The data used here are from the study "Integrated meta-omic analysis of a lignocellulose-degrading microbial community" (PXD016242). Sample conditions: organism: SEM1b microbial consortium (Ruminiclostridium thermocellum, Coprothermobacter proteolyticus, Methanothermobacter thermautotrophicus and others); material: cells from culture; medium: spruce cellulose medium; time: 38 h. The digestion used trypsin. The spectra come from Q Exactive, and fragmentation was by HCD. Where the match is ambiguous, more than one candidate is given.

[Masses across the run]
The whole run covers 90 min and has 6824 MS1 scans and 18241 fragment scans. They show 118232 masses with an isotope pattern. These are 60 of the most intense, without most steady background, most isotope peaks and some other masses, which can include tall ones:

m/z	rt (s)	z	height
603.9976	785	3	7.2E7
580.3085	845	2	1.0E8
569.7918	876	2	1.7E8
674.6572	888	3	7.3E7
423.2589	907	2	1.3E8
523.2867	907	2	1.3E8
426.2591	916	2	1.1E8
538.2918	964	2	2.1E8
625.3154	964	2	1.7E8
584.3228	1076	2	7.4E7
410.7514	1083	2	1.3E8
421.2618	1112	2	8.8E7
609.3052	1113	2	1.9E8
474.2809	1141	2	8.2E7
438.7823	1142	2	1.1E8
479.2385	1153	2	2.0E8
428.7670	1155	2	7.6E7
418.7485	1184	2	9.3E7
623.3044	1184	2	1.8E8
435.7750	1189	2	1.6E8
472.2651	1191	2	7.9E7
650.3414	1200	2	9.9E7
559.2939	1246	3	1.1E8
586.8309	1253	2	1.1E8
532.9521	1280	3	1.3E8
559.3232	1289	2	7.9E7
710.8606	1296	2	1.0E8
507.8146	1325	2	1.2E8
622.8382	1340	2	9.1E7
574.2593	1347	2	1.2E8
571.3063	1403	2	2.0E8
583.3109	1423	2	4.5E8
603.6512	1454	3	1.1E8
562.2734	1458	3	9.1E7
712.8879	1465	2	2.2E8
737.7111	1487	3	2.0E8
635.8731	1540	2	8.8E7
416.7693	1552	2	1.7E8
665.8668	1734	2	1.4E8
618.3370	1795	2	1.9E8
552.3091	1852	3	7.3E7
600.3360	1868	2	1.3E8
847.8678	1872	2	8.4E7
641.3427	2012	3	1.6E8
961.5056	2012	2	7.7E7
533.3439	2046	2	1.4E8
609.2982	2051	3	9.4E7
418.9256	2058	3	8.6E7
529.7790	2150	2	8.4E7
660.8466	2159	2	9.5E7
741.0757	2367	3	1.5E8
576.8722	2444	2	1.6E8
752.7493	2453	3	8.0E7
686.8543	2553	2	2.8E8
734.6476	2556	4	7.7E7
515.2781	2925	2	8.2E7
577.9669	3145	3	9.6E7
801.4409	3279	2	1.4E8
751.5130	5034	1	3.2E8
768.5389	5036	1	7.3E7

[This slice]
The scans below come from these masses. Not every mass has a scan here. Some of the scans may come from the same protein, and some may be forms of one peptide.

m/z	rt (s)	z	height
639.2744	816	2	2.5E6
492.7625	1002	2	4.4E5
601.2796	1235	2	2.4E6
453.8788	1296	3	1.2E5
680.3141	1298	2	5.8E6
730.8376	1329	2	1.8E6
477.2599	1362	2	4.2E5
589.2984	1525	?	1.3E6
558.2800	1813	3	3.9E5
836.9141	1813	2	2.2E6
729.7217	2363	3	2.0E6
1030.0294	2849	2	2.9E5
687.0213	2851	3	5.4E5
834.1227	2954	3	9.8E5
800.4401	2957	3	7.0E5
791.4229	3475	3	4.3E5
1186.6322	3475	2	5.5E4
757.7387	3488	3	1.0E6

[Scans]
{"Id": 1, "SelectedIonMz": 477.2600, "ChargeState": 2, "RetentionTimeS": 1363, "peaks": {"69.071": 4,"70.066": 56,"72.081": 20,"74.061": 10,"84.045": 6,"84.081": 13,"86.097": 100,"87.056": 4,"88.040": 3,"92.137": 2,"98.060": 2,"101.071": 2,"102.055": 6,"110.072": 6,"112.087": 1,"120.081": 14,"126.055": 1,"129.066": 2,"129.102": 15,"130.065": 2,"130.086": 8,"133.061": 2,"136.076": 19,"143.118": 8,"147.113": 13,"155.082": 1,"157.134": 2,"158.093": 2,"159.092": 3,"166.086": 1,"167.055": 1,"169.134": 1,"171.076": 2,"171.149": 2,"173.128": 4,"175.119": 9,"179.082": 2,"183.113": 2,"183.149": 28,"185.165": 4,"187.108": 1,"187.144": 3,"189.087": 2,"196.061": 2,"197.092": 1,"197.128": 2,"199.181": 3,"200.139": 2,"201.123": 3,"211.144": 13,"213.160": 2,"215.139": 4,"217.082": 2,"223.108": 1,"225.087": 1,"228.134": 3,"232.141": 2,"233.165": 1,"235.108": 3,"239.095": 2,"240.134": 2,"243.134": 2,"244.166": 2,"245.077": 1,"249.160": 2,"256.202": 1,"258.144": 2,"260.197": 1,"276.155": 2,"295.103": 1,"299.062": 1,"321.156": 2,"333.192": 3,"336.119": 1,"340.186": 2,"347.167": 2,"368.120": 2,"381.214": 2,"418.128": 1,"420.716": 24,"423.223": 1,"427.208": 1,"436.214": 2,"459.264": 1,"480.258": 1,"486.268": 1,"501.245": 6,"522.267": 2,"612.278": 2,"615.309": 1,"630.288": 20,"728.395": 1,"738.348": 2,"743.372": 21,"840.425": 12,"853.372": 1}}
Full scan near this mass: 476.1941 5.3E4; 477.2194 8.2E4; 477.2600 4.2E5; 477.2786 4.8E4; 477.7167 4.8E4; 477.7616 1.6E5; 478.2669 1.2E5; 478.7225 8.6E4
Peptide: IPLEYYR
Posterior probability: 0.80
Next best: something else 0.20
Marked peaks:
175.119  y1
501.245  y3
630.288  y4
743.372  y5
840.425  y6
420.716  y6²⁺
211.144  b2
158.093  y1-NH3
321.156  y2-NH3
612.278  y4-H2O
183.149  a2
215.139  LE-CO internal
243.134  LE internal
340.186  PLE internal
70.066  immonium P
84.045  immonium E-H2O
86.097  immonium L/I
102.055  immonium E
112.087  immonium R-NH3
136.076  immonium Y

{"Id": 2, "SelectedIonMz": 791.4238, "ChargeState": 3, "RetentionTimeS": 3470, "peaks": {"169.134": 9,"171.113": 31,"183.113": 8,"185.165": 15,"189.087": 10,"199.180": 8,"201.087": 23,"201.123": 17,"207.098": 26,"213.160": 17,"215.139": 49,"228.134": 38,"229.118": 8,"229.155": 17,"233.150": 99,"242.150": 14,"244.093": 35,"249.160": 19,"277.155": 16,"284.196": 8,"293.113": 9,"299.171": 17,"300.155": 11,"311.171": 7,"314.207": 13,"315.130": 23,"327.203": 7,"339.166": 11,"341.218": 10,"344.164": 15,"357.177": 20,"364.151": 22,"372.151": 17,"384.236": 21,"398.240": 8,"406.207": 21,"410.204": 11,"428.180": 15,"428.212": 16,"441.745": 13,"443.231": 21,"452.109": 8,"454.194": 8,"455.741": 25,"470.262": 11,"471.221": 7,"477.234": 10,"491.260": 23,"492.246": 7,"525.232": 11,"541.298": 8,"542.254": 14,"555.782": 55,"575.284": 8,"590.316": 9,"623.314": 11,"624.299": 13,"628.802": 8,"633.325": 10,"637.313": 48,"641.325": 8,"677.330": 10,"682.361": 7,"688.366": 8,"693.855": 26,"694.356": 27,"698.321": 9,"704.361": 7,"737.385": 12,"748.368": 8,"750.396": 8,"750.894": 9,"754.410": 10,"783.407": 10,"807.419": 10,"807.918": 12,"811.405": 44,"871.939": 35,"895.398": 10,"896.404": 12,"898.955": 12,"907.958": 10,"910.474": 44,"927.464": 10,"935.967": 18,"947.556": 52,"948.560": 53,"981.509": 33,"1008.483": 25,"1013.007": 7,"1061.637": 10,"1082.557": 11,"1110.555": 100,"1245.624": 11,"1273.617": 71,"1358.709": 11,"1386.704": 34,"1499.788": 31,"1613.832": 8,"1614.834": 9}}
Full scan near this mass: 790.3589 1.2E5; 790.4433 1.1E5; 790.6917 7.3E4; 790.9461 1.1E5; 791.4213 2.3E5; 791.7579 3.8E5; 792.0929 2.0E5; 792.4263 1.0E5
Peptide: LNRPSNEVAEYLLNEAGVAVLT
Posterior probability: 0.99
Next best: none in contention
Marked peaks:
233.150  y2
228.134  b2
384.236  b3
682.361  b6
811.405  b7
406.207  b7²⁺
910.474  b8
455.741  b8²⁺
981.509  b9
491.260  b9²⁺
1110.555  b10
555.782  b10²⁺
1273.617  b11
637.313  b11²⁺
1386.704  b12
693.855  b12²⁺
1499.788  b13
750.396  b13²⁺
1613.832  b14
807.419  b14²⁺
871.939  b15²⁺
935.967  b17²⁺
215.139  y2-H2O
314.207  y3-H2O
628.802  b11-NH3²⁺
927.464  b17-NH3²⁺
783.407  a7
1082.557  a10
1245.624  a11
1358.709  a12
171.113  VA internal
185.165  VL-CO internal
201.087  AE internal
201.123  EV-CO internal
213.160  VL internal
229.118  EV internal
244.093  NE internal
249.160  YL-CO internal
277.155  YL internal
284.196  AVL internal
293.113  EY internal
299.171  AGVA internal
300.155  EVA internal
315.130  NEA internal
327.203  GVAV internal
339.166  LNE-H2O internal
341.218  LLN internal
357.177  LNE internal
364.151  AEY internal
372.151  NEAG internal
428.180  PSNE internal
428.212  LNEA internal
470.262  LLNE internal
477.234  AEYL internal
694.356  b12²⁺ isotope
750.894  b13²⁺ isotope
807.918  b14²⁺ isotope
1614.834  b14 isotope

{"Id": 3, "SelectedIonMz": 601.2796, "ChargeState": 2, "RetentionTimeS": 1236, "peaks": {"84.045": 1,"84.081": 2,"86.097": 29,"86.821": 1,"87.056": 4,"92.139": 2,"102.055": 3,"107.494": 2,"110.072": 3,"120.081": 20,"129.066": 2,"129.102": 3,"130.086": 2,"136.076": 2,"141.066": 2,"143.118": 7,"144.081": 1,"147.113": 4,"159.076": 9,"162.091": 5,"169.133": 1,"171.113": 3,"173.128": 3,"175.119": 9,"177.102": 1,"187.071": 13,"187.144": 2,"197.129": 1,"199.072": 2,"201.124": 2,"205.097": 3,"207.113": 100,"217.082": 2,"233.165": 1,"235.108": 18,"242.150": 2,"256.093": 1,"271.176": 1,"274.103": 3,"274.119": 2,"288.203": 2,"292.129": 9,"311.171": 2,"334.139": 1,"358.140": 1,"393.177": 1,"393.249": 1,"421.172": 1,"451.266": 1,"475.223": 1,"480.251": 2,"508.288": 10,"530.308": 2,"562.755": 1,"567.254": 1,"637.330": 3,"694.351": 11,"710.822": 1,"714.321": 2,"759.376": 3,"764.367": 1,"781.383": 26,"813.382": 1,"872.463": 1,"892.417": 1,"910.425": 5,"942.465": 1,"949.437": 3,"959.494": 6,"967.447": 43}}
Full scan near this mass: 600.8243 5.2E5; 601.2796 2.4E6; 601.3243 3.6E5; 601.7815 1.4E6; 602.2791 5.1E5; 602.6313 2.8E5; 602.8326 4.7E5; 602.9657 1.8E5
Peptide: SFGESGEGYLR
Posterior probability: 0.99
Next best: none in contention
Marked peaks:
175.119  y1
288.203  y2
451.266  y3
508.288  y4
637.330  y5
694.351  y6
781.383  y7
910.425  y8
967.447  y9
235.108  b2
292.129  b3
421.172  b4
271.176  y2-NH3
892.417  y8-H2O
949.437  y9-H2O
475.223  y9-H2O²⁺
274.119  b3-H2O
207.113  a2
393.177  a4
159.076  GE-CO internal
177.102  FG-CO internal
187.071  GE internal
199.072  ES-H2O internal
205.097  FG internal
217.082  ES internal
256.093  GES-H2O internal
274.103  GES internal
334.139  FGE internal
84.045  immonium E-H2O
86.097  immonium L/I
102.055  immonium E
120.081  immonium F
136.076  immonium Y

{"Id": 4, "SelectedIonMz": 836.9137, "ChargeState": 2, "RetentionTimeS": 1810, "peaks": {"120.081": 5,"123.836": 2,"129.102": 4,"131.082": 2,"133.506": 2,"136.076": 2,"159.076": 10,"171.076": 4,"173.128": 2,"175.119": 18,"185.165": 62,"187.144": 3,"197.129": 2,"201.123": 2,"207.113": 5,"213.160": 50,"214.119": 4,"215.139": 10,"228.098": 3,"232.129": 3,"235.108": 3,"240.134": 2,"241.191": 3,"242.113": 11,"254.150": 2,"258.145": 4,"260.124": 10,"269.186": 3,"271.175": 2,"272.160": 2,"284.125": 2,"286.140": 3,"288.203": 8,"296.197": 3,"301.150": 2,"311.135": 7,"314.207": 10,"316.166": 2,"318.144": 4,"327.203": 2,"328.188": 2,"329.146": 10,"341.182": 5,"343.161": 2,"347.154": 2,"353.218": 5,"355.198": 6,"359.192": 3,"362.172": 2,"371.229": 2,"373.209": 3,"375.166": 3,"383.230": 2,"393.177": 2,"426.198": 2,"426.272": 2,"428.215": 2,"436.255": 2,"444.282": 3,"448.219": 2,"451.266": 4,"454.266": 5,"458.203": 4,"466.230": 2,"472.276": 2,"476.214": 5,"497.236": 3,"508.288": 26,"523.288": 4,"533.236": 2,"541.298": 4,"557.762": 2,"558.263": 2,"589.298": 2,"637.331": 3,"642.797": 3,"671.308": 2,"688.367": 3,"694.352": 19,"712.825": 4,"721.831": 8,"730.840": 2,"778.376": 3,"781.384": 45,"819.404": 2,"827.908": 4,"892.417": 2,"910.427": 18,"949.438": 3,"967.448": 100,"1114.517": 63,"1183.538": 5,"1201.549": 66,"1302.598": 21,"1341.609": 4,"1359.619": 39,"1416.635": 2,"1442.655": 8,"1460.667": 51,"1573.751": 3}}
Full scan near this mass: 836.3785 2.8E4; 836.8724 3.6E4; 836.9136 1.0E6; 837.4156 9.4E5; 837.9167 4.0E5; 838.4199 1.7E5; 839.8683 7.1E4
Relative to scan 3, the neutral mass is about 471.27 Da heavier. The peaks in common include that scan's y2, y3, y4, y5, y6, y7, y8 and y9.
Peptide: VLTGTSFGESGEGYLR
Posterior probability: 0.99
Next best: none in contention
Marked peaks:
175.119  y1
288.203  y2
451.266  y3
508.288  y4
637.331  y5
694.352  y6
781.384  y7
910.427  y8
967.448  y9
1114.517  y10
557.762  y10²⁺
1201.549  y11
1302.598  y12
1359.619  y13
1460.667  y14
730.840  y14²⁺
1573.751  y15
213.160  b2
314.207  b3
371.229  b4
472.276  b5
271.175  y2-NH3
892.417  y8-H2O
949.438  y9-H2O
1183.538  y11-H2O
642.797  y12-H2O²⁺
1341.609  y13-H2O
671.308  y13-H2O²⁺
1442.655  y14-H2O
721.831  y14-H2O²⁺
778.376  y15-H2O²⁺
296.197  b3-H2O
353.218  b4-H2O
454.266  b5-H2O
541.298  b6-H2O
688.367  b7-H2O
185.165  a2
444.282  a5
827.908  parent-H2O²⁺
131.082  TG-CO internal
159.076  TG internal
187.144  LT-CO internal
197.129  LT-H2O internal
207.113  SF-CO internal
215.139  LT internal
235.108  SF internal
242.113  TGT-H2O internal
254.150  LTG-H2O internal
260.124  TGT internal
272.160  LTG internal
347.154  TGTS internal
373.209  LTGT internal
393.177  GTSF internal
120.081  immonium F
136.076  immonium Y
558.263  y10²⁺ isotope

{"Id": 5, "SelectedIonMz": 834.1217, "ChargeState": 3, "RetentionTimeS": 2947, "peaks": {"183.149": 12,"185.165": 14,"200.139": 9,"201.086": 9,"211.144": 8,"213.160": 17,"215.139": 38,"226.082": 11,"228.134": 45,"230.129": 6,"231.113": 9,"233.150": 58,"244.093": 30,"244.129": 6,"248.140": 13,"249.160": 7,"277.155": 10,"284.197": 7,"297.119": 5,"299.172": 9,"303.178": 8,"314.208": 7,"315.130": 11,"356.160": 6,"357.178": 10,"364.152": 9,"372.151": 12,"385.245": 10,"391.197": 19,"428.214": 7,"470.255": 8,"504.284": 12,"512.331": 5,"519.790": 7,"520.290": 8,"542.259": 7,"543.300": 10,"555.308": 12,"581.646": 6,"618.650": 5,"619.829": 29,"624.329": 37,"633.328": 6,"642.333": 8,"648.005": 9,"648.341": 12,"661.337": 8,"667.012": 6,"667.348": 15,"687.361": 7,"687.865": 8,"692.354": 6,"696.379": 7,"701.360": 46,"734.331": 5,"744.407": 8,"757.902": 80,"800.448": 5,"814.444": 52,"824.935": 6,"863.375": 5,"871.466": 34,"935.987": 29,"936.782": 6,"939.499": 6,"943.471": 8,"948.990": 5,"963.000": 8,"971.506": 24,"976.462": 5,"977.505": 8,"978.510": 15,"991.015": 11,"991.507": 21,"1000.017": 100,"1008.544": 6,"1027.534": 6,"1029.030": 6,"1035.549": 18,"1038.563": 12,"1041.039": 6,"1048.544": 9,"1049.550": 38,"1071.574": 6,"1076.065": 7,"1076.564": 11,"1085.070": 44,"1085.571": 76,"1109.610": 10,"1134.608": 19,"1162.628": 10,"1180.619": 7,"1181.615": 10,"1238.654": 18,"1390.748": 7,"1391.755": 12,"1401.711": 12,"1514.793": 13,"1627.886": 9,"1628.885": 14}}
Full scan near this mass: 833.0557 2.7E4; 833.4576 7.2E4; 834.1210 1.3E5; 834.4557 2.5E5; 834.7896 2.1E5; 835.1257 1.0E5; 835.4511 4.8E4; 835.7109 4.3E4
Compared with scan 2, this peptide measures about 128.09 Da heavier. The peaks in common include scan 2's y2. Moved by the same mass, divided by the ion's charge: scan 2's b3 to 512.331 (b4 here), b7 to 939.499 (b8 here), b7²⁺ to 470.255 (b8²⁺ here), b8 to 1038.563 (b9 here), b8²⁺ to 519.790 (b9²⁺ here).
Peptide: KLNRPSNEVAEYLLNEAGVAVLT
Posterior probability: 0.99
Next best: none in contention
Marked peaks:
233.150  y2
1391.755  y13
512.331  b4
939.499  b8
470.255  b8²⁺
1038.563  b9
519.790  b9²⁺
1109.610  b10
555.308  b10²⁺
1238.654  b11
619.829  b11²⁺
1401.711  b12
701.360  b12²⁺
1514.793  b13
757.902  b13²⁺
1627.886  b14
814.444  b14²⁺
871.466  b15²⁺
935.987  b16²⁺
971.506  b17²⁺
1000.017  b18²⁺
1049.550  b19²⁺
1085.070  b20²⁺
1134.608  b21²⁺
215.139  y2-H2O
314.208  y3-H2O
385.245  y4-H2O
692.354  b12-H2O²⁺
963.000  b17-NH3²⁺
991.015  b18-H2O²⁺
991.507  b18-NH3²⁺
1041.039  b19-NH3²⁺
1076.065  b20-H2O²⁺
1076.564  b20-NH3²⁺
185.165  VL-CO internal
200.139  LN-CO internal
201.086  AE internal
213.160  VL internal
226.082  NE-H2O internal
228.134  LN internal
244.093  NE internal
249.160  YL-CO internal
277.155  YL internal
284.197  AVL internal
297.119  NEA-H2O internal
299.172  AGVA internal
315.130  NEA internal
357.178  LNE internal
364.152  AEY internal
372.151  NEAG internal
428.214  LNEA internal
504.284  YLLN internal
520.290  b9²⁺ isotope
1085.571  b20²⁺ isotope
1628.885  b14 isotope

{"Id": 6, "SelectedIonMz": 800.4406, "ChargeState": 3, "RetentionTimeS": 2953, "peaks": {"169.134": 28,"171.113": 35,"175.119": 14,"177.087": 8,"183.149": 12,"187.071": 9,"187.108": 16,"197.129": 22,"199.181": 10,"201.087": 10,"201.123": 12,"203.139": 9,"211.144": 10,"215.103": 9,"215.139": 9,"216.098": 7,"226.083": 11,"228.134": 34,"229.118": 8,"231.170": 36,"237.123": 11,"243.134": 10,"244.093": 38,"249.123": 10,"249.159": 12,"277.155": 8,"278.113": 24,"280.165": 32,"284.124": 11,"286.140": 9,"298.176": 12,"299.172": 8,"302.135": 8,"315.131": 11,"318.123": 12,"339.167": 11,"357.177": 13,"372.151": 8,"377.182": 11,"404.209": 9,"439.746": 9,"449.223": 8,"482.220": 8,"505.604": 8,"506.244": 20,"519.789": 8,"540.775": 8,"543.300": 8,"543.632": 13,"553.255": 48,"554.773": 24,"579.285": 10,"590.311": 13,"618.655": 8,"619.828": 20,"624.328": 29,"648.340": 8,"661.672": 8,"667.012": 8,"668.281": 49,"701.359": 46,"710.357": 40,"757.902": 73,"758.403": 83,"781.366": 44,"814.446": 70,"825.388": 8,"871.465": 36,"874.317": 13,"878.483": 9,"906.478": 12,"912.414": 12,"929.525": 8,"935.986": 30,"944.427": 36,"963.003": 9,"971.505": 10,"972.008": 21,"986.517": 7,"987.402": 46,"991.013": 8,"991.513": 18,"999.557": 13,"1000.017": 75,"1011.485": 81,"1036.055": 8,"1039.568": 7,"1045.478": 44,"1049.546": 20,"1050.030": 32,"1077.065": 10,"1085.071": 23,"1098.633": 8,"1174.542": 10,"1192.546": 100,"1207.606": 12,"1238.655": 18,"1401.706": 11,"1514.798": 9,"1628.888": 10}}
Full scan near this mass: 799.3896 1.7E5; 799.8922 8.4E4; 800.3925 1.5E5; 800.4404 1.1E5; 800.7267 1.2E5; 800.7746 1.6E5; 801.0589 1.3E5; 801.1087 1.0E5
Compared with scan 5, the neutral mass is about 101.04 Da lighter. Recurring here: scan 5's b13²⁺, b14²⁺, b15²⁺, b16²⁺, b17²⁺, b18²⁺, b19²⁺ and b20²⁺.
Peptide: KLNRPSNEVAEYLLNEAGVAVL
Posterior probability: 0.99
Next best: none in contention
Marked peaks:
231.170  y2
519.789  b9²⁺
1238.655  b11
619.828  b11²⁺
1401.706  b12
701.359  b12²⁺
1514.798  b13
757.902  b13²⁺
814.446  b14²⁺
871.465  b15²⁺
935.986  b16²⁺
971.505  b17²⁺
1000.017  b18²⁺
1049.546  b19²⁺
1085.071  b20²⁺
991.013  b18-H2O²⁺
228.134  AGV internal
299.172  AGVA internal
315.131  NEA internal
339.167  LNE-H2O internal
357.177  LNE internal
372.151  NEAG internal
758.403  b13²⁺ isotope
972.008  b17²⁺ isotope
991.513  b18-H2O²⁺ isotope

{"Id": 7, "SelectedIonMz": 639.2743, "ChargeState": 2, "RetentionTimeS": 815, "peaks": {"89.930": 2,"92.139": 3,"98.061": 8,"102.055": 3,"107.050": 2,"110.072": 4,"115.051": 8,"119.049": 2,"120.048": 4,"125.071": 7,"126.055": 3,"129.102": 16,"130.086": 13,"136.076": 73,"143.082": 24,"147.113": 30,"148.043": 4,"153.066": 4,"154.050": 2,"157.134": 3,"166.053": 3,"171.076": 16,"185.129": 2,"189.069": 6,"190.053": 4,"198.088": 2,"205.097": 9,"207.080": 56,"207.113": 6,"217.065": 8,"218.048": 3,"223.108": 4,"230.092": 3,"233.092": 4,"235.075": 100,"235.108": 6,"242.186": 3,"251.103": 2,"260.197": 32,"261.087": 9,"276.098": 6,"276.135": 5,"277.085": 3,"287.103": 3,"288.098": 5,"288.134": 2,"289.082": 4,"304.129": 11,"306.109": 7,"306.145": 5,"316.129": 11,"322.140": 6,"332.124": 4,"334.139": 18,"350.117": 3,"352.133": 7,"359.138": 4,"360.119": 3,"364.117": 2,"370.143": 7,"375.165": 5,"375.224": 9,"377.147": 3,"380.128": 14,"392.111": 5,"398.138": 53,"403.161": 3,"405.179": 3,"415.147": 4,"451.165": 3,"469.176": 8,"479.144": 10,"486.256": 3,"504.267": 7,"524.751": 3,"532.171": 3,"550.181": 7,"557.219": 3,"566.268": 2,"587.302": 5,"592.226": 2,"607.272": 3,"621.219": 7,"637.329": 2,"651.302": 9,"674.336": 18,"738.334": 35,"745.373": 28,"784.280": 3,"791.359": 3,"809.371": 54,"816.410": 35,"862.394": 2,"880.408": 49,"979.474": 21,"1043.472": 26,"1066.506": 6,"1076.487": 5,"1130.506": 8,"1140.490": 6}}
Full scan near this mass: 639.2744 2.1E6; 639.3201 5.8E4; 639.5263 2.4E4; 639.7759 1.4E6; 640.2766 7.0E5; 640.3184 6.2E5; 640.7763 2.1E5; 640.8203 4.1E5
Peptide: M(+15.99)SYAASM(+15.99)EDIK
Posterior probability: 0.99
Next best: none in contention
Marked peaks:
147.113  y1
260.197  y2
375.224  y3
504.267  y4
651.302  y5
738.334  y6
809.371  y7
880.408  y8
1043.472  y9
1130.506  y10
235.075  b2
398.138  b3
469.176  b4
129.102  y1-H2O
130.086  y1-NH3
242.186  y2-H2O
486.256  y4-H2O
587.302  y5-CH4SO
674.336  y6-CH4SO
745.373  y7-CH4SO
791.359  y7-H2O
816.410  y8-CH4SO
862.394  y8-H2O
979.474  y9-CH4SO
1066.506  y10-CH4SO
171.076  b2-CH4SO
217.065  b2-H2O
334.139  b3-CH4SO
380.128  b3-H2O
405.179  b4-CH4SO
451.165  b4-H2O
120.048  a1
207.080  a2
370.143  a3
607.272  parent-CH4SO²⁺
143.082  AA internal
207.113  YA-CO internal
223.108  SY-CO internal
233.092  SY-H2O internal
235.108  YA internal
251.103  SY internal
277.085  M(+15.99)E internal
304.129  SYA-H2O internal
306.109  ASM(+15.99) internal
306.145  YAA internal
322.140  SYA internal
364.117  SM(+15.99)E internal
377.147  AASM(+15.99) internal
392.111  M(+15.99)ED internal
479.144  SM(+15.99)ED internal
102.055  immonium E
136.076  immonium Y

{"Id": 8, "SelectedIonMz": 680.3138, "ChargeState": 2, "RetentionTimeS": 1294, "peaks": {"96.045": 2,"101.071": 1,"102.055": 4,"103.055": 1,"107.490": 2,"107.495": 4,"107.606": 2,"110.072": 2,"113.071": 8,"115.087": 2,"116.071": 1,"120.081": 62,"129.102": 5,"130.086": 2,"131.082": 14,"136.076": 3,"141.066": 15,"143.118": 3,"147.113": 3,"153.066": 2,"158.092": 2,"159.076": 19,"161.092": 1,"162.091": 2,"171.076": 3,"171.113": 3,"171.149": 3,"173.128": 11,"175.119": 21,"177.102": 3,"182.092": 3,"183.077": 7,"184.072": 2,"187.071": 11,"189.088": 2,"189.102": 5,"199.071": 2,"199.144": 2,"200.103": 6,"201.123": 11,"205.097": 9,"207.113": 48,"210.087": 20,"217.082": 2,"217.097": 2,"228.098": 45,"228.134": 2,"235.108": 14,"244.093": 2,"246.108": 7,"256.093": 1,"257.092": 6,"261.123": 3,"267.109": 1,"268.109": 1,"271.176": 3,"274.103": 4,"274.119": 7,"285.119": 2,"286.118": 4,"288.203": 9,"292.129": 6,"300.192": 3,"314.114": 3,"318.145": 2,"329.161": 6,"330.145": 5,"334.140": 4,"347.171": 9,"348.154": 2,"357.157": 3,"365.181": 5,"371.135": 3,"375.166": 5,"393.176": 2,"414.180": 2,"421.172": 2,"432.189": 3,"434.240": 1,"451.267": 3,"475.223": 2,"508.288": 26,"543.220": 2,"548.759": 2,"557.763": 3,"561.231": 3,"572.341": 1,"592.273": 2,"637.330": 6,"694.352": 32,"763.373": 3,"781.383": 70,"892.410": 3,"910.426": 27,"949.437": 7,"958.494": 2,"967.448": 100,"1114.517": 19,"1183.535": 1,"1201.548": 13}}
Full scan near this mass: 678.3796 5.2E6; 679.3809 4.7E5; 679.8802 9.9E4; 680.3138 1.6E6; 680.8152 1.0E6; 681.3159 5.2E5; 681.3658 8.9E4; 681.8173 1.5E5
Compared with scan 3, this peptide measures about 158.07 Da heavier. Shared peaks include scan 3's y2, y3, y4, y5, y6, y7, y8 and y9. Moved by the same mass: that scan's b2 to 393.176 (b4 here).
Peptide: GTSFGESGEGYLR
Posterior probability: 0.99
Next best: none in contention
Marked peaks:
175.119  y1
288.203  y2
451.267  y3
508.288  y4
637.330  y5
694.352  y6
781.383  y7
910.426  y8
967.448  y9
1114.517  y10
557.763  y10²⁺
1201.548  y11
159.076  b2
246.108  b3
393.176  b4
158.092  y1-NH3
271.176  y2-NH3
434.240  y3-NH3
763.373  y7-H2O
892.410  y8-H2O
949.437  y9-H2O
475.223  y9-H2O²⁺
548.759  y10-H2O²⁺
1183.535  y11-H2O
592.273  y11-H2O²⁺
141.066  b2-H2O
228.098  b3-H2O
375.166  b4-H2O
432.189  b5-H2O
561.231  b6-H2O
131.082  a2
365.181  a4
161.092  TS-CO internal
171.076  TS-H2O internal
177.102  FG-CO internal
187.071  GE internal
189.088  TS internal
199.071  ES-H2O internal
205.097  FG internal
207.113  SF-CO internal
217.082  ES internal
217.097  SF-H2O internal
235.108  SF internal
244.093  GEG internal
256.093  GES-H2O internal
274.103  GES internal
274.119  SFG-H2O internal
292.129  SFG internal
334.140  FGE internal
421.172  SFGE internal
102.055  immonium E
120.081  immonium F
136.076  immonium Y

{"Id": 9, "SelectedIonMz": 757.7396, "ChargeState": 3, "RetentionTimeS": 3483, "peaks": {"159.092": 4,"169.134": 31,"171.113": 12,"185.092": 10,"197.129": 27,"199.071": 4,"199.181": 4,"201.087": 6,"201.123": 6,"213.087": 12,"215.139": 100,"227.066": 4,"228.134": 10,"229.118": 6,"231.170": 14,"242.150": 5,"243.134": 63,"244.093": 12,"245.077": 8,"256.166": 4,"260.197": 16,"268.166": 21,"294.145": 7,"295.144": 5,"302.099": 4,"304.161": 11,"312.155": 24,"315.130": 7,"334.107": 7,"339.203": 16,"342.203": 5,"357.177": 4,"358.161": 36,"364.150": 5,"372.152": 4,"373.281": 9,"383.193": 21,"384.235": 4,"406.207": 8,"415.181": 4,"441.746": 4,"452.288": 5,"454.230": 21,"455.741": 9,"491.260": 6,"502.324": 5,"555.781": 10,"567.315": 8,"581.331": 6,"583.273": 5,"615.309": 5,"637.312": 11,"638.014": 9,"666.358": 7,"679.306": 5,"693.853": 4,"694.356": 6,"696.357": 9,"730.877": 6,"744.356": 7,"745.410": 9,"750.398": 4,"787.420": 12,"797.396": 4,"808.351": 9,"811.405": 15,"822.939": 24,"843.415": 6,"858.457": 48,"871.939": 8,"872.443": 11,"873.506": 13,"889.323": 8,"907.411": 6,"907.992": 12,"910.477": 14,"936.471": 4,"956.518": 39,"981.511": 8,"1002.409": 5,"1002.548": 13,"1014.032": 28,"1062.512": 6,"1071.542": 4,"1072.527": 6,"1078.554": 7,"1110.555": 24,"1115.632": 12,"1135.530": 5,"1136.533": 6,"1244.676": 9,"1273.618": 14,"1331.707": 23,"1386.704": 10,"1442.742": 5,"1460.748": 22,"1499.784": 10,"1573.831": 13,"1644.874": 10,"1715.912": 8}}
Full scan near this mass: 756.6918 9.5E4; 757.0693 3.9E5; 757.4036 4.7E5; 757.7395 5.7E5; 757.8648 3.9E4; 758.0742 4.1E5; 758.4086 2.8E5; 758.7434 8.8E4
Compared with scan 2, this peptide measures about 101.05 Da lighter. Shared peaks include scan 2's b10²⁺, b11, b11²⁺, b12, b12²⁺, b13, b13²⁺ and b15²⁺.
Peptide: LNRPSNEVAEYLLNEAGVAVL
Posterior probability: 0.99
Next best: none in contention
Marked peaks:
231.170  y2
228.134  b2
384.235  b3
811.405  b7
406.207  b7²⁺
910.477  b8
455.741  b8²⁺
981.511  b9
491.260  b9²⁺
1110.555  b10
555.781  b10²⁺
1273.618  b11
637.312  b11²⁺
1386.704  b12
693.853  b12²⁺
1499.784  b13
750.398  b13²⁺
871.939  b15²⁺
1014.032  y19-NH3²⁺
694.356  b12²⁺ isotope
872.443  b15²⁺ isotope

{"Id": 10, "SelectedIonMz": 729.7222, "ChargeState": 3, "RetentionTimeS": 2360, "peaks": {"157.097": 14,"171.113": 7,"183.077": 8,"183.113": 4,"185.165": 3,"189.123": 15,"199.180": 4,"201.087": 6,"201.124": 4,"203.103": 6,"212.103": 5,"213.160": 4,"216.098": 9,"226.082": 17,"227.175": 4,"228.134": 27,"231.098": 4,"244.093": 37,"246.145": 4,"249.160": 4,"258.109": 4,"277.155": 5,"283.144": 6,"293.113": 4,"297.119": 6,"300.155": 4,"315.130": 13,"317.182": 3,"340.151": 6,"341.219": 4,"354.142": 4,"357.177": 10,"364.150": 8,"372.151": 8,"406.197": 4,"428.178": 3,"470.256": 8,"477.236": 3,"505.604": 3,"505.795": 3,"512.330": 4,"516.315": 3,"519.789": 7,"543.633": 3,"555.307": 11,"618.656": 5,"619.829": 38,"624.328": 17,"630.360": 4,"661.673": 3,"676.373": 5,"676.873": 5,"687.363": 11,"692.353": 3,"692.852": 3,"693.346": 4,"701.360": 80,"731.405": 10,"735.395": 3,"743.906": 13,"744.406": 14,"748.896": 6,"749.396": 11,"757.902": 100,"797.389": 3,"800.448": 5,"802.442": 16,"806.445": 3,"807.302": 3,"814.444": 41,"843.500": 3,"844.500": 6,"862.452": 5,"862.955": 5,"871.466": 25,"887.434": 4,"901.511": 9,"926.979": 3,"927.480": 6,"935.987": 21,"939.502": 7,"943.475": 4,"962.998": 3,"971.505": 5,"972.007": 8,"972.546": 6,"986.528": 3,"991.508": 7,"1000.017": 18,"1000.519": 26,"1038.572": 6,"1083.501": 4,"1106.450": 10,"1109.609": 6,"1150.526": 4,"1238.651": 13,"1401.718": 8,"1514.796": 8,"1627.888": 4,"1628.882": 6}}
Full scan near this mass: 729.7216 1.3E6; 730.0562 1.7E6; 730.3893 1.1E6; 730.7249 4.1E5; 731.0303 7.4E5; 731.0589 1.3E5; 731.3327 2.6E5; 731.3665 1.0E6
Against scan 6, this peptide measures about 212.16 Da lighter. The peaks in common include that scan's b12²⁺, b13, b13²⁺, b14²⁺, b15²⁺, b16²⁺, b17²⁺ and b18²⁺.
Peptide: KLNRPSNEVAEYLLNEAGVA
Posterior probability: 0.99
Next best: none in contention
Marked peaks:
189.123  y2
246.145  y3
317.182  y4
512.330  b4
939.502  b8
470.256  b8²⁺
1038.572  b9
519.789  b9²⁺
1109.609  b10
555.307  b10²⁺
1238.651  b11
619.829  b11²⁺
1401.718  b12
701.360  b12²⁺
1514.796  b13
757.902  b13²⁺
1627.888  b14
814.444  b14²⁺
871.466  b15²⁺
935.987  b16²⁺
971.505  b17²⁺
1000.017  b18²⁺
171.113  y2-H2O
228.134  y3-H2O
692.353  b12-H2O²⁺
692.852  b12-NH3²⁺
748.896  b13-H2O²⁺
749.396  b13-NH3²⁺
862.955  b15-NH3²⁺
926.979  b16-H2O²⁺
927.480  b16-NH3²⁺
962.998  b17-NH3²⁺
991.508  b18-NH3²⁺
157.097  GV internal
183.077  AE-H2O internal
199.180  LL-CO internal
201.087  AE internal
216.098  NE-CO internal
226.082  NE-H2O internal
227.175  LL internal
244.093  NE internal
249.160  YL-CO internal
258.109  EAG internal
277.155  YL internal
293.113  EY internal
297.119  NEA-H2O internal
300.155  EVA internal
315.130  NEA internal
341.219  LLN internal
357.177  LNE internal
364.150  AEY internal
372.151  NEAG internal
406.197  EYL internal
428.178  PSNE internal
477.236  AEYL internal
972.007  b17²⁺ isotope
1000.519  b18²⁺ isotope
1628.882  b14 isotope

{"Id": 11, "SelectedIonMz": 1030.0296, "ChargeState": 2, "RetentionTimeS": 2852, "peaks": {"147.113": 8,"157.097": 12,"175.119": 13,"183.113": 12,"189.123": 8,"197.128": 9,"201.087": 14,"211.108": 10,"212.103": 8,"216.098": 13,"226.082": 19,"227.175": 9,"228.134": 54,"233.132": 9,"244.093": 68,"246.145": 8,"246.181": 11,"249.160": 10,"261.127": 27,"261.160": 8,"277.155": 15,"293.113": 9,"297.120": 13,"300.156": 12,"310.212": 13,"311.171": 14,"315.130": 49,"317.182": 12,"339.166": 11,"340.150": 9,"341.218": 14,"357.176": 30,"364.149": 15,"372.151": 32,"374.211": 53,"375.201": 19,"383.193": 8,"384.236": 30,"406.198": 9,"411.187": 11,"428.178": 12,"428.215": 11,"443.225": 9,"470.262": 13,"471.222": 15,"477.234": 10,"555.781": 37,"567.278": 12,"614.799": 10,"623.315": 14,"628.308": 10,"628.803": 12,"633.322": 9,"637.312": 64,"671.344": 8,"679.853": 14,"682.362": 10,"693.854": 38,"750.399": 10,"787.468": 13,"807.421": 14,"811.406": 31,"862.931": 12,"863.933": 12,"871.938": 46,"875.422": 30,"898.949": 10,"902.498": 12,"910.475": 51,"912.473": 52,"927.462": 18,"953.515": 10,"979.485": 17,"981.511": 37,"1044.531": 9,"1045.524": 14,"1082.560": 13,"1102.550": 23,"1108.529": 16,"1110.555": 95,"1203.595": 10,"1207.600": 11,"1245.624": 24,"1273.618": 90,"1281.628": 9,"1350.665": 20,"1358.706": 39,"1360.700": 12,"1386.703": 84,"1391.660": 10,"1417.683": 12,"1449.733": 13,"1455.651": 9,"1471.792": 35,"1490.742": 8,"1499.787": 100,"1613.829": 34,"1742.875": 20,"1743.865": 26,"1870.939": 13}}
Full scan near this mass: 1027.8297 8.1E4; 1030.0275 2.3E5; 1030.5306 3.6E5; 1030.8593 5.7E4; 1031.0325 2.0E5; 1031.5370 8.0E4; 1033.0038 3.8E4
Compared with scan 10, this peptide measures about 128.10 Da lighter. Shared peaks include scan 10's y2, y3 and y4. Moved by the same mass: that scan's b4 to 384.236 (b3 here), b8 to 811.406 (b7 here), b9 to 910.475 (b8 here), b10 to 981.511 (b9 here), b11 to 1110.555 (b10 here).
Peptide: LNRPSNEVAEYLLNEAGVA
Posterior probability: 0.99
Next best: none in contention
Marked peaks:
189.123  y2
246.145  y3
317.182  y4
228.134  b2
384.236  b3
682.362  b6
811.406  b7
910.475  b8
981.511  b9
1110.555  b10
555.781  b10²⁺
1273.618  b11
637.312  b11²⁺
1386.703  b12
693.854  b12²⁺
1499.787  b13
750.399  b13²⁺
1613.829  b14
807.421  b14²⁺
1742.875  b15
871.938  b15²⁺
1870.939  b17
428.215  y5-H2O
211.108  b2-NH3
628.308  b11-H2O²⁺
628.803  b11-NH3²⁺
862.931  b15-H2O²⁺
898.949  b16-NH3²⁺
927.462  b17-NH3²⁺
953.515  a9
1082.560  a10
1245.624  a11
1358.706  a12
1471.792  a13
157.097  GV internal
201.087  AE internal
216.098  NE-CO internal
226.082  NE-H2O internal
227.175  LL internal
244.093  NE internal
249.160  YL-CO internal
277.155  YL internal
293.113  EY internal
297.120  NEA-H2O internal
300.156  EVA internal
315.130  NEA internal
339.166  LNE-H2O internal
341.218  LLN internal
357.176  LNE internal
364.149  AEY internal
372.151  NEAG internal
406.198  EYL internal
428.178  PSNE internal
470.262  LLNE internal
477.234  AEYL internal
1743.865  b15 isotope

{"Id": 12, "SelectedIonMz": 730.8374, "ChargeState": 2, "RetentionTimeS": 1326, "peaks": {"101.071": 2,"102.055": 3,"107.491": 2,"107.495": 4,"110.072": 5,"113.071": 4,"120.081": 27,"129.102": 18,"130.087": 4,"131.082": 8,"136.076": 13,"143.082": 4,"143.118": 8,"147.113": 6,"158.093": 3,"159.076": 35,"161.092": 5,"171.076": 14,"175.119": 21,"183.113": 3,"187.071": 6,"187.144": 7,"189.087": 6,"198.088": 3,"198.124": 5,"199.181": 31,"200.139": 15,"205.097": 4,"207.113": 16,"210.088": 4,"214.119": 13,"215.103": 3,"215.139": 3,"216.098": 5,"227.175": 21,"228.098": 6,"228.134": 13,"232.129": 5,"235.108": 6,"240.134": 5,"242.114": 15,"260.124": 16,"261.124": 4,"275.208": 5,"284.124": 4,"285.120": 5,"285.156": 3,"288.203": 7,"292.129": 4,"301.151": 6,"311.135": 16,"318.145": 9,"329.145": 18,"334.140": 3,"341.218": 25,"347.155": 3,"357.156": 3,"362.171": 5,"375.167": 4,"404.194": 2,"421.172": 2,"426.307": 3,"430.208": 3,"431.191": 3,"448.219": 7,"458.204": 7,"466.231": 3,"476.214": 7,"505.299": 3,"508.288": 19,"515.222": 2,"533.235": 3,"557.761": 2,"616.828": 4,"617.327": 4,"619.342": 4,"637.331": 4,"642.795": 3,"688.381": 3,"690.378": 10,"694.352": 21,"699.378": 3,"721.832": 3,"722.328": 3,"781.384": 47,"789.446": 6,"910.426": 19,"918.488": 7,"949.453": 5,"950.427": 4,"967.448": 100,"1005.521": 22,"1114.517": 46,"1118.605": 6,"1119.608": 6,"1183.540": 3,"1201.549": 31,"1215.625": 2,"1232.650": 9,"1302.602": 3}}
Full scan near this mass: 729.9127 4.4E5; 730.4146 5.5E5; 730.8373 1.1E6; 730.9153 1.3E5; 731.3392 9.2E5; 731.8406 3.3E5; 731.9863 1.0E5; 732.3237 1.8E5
Against scan 8, the neutral mass is about 101.05 Da heavier. Recurring here: scan 8's y5, y6, y7, y8, y9, y10, y10²⁺ and y11. Shifted by that mass: that scan's b2 to 260.124 (b3 here), b3 to 347.155 (b4 here).
Peptide: TGTSFGESGEGYLR
Posterior probability: 0.99
Next best: none in contention
Marked peaks:
175.119  y1
288.203  y2
508.288  y4
637.331  y5
694.352  y6
781.384  y7
910.426  y8
967.448  y9
1114.517  y10
557.761  y10²⁺
1201.549  y11
1302.602  y12
159.076  b2
260.124  b3
347.155  b4
158.093  y1-NH3
950.427  y9-NH3
1183.540  y11-H2O
642.795  y12-H2O²⁺
242.114  b3-H2O
329.145  b4-H2O
476.214  b5-H2O
533.235  b6-H2O
131.082  a2
232.129  a3
721.832  parent-H2O²⁺
722.328  parent-NH3²⁺
161.092  TS-CO internal
171.076  TS-H2O internal
187.071  GE internal
189.087  TS internal
205.097  FG internal
207.113  SF-CO internal
235.108  SF internal
292.129  SFG internal
334.140  FGE internal
421.172  SFGE internal
102.055  immonium E
120.081  immonium F
136.076  immonium Y

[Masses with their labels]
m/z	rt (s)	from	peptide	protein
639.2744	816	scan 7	M(+15.99)SYAASM(+15.99)EDIK	Aminotransferase (B5Y9Q5)
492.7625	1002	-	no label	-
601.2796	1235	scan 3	SFGESGEGYLR	Aminotransferase (B5Y9Q5)
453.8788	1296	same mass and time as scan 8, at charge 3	GTSFGESGEGYLR	Aminotransferase (B5Y9Q5)
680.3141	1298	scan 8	GTSFGESGEGYLR	Aminotransferase (B5Y9Q5)
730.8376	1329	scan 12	TGTSFGESGEGYLR	Aminotransferase (B5Y9Q5)
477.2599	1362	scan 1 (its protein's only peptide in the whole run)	IPLEYYR (uncertain)	gyrB2, if the peptide is right (rests on one peptide)
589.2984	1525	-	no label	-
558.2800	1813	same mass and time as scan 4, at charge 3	VLTGTSFGESGEGYLR	Aminotransferase (B5Y9Q5)
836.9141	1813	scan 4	VLTGTSFGESGEGYLR	Aminotransferase (B5Y9Q5)
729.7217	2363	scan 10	KLNRPSNEVAEYLLNEAGVA	Aminotransferase (B5Y9Q5)
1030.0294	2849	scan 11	LNRPSNEVAEYLLNEAGVA	Aminotransferase (B5Y9Q5)
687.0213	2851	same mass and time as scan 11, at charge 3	LNRPSNEVAEYLLNEAGVA	Aminotransferase (B5Y9Q5)
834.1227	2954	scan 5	KLNRPSNEVAEYLLNEAGVAVLT	Aminotransferase (B5Y9Q5)
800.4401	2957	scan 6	KLNRPSNEVAEYLLNEAGVAVL	Aminotransferase (B5Y9Q5)
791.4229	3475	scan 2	LNRPSNEVAEYLLNEAGVAVLT	Aminotransferase (B5Y9Q5)
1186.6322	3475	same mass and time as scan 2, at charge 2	LNRPSNEVAEYLLNEAGVAVLT	Aminotransferase (B5Y9Q5)
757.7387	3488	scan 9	LNRPSNEVAEYLLNEAGVAVL	Aminotransferase (B5Y9Q5)

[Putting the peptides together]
- Scans 2, 3, 4, 5, 6, 7, 8, 9, 10, 11 and 12: 11 peptides of Aminotransferase (COPRO5265_1194, B5Y9Q5, Coprothermobacter proteolyticus). These scans cover residues 330-376 of its 391 residues.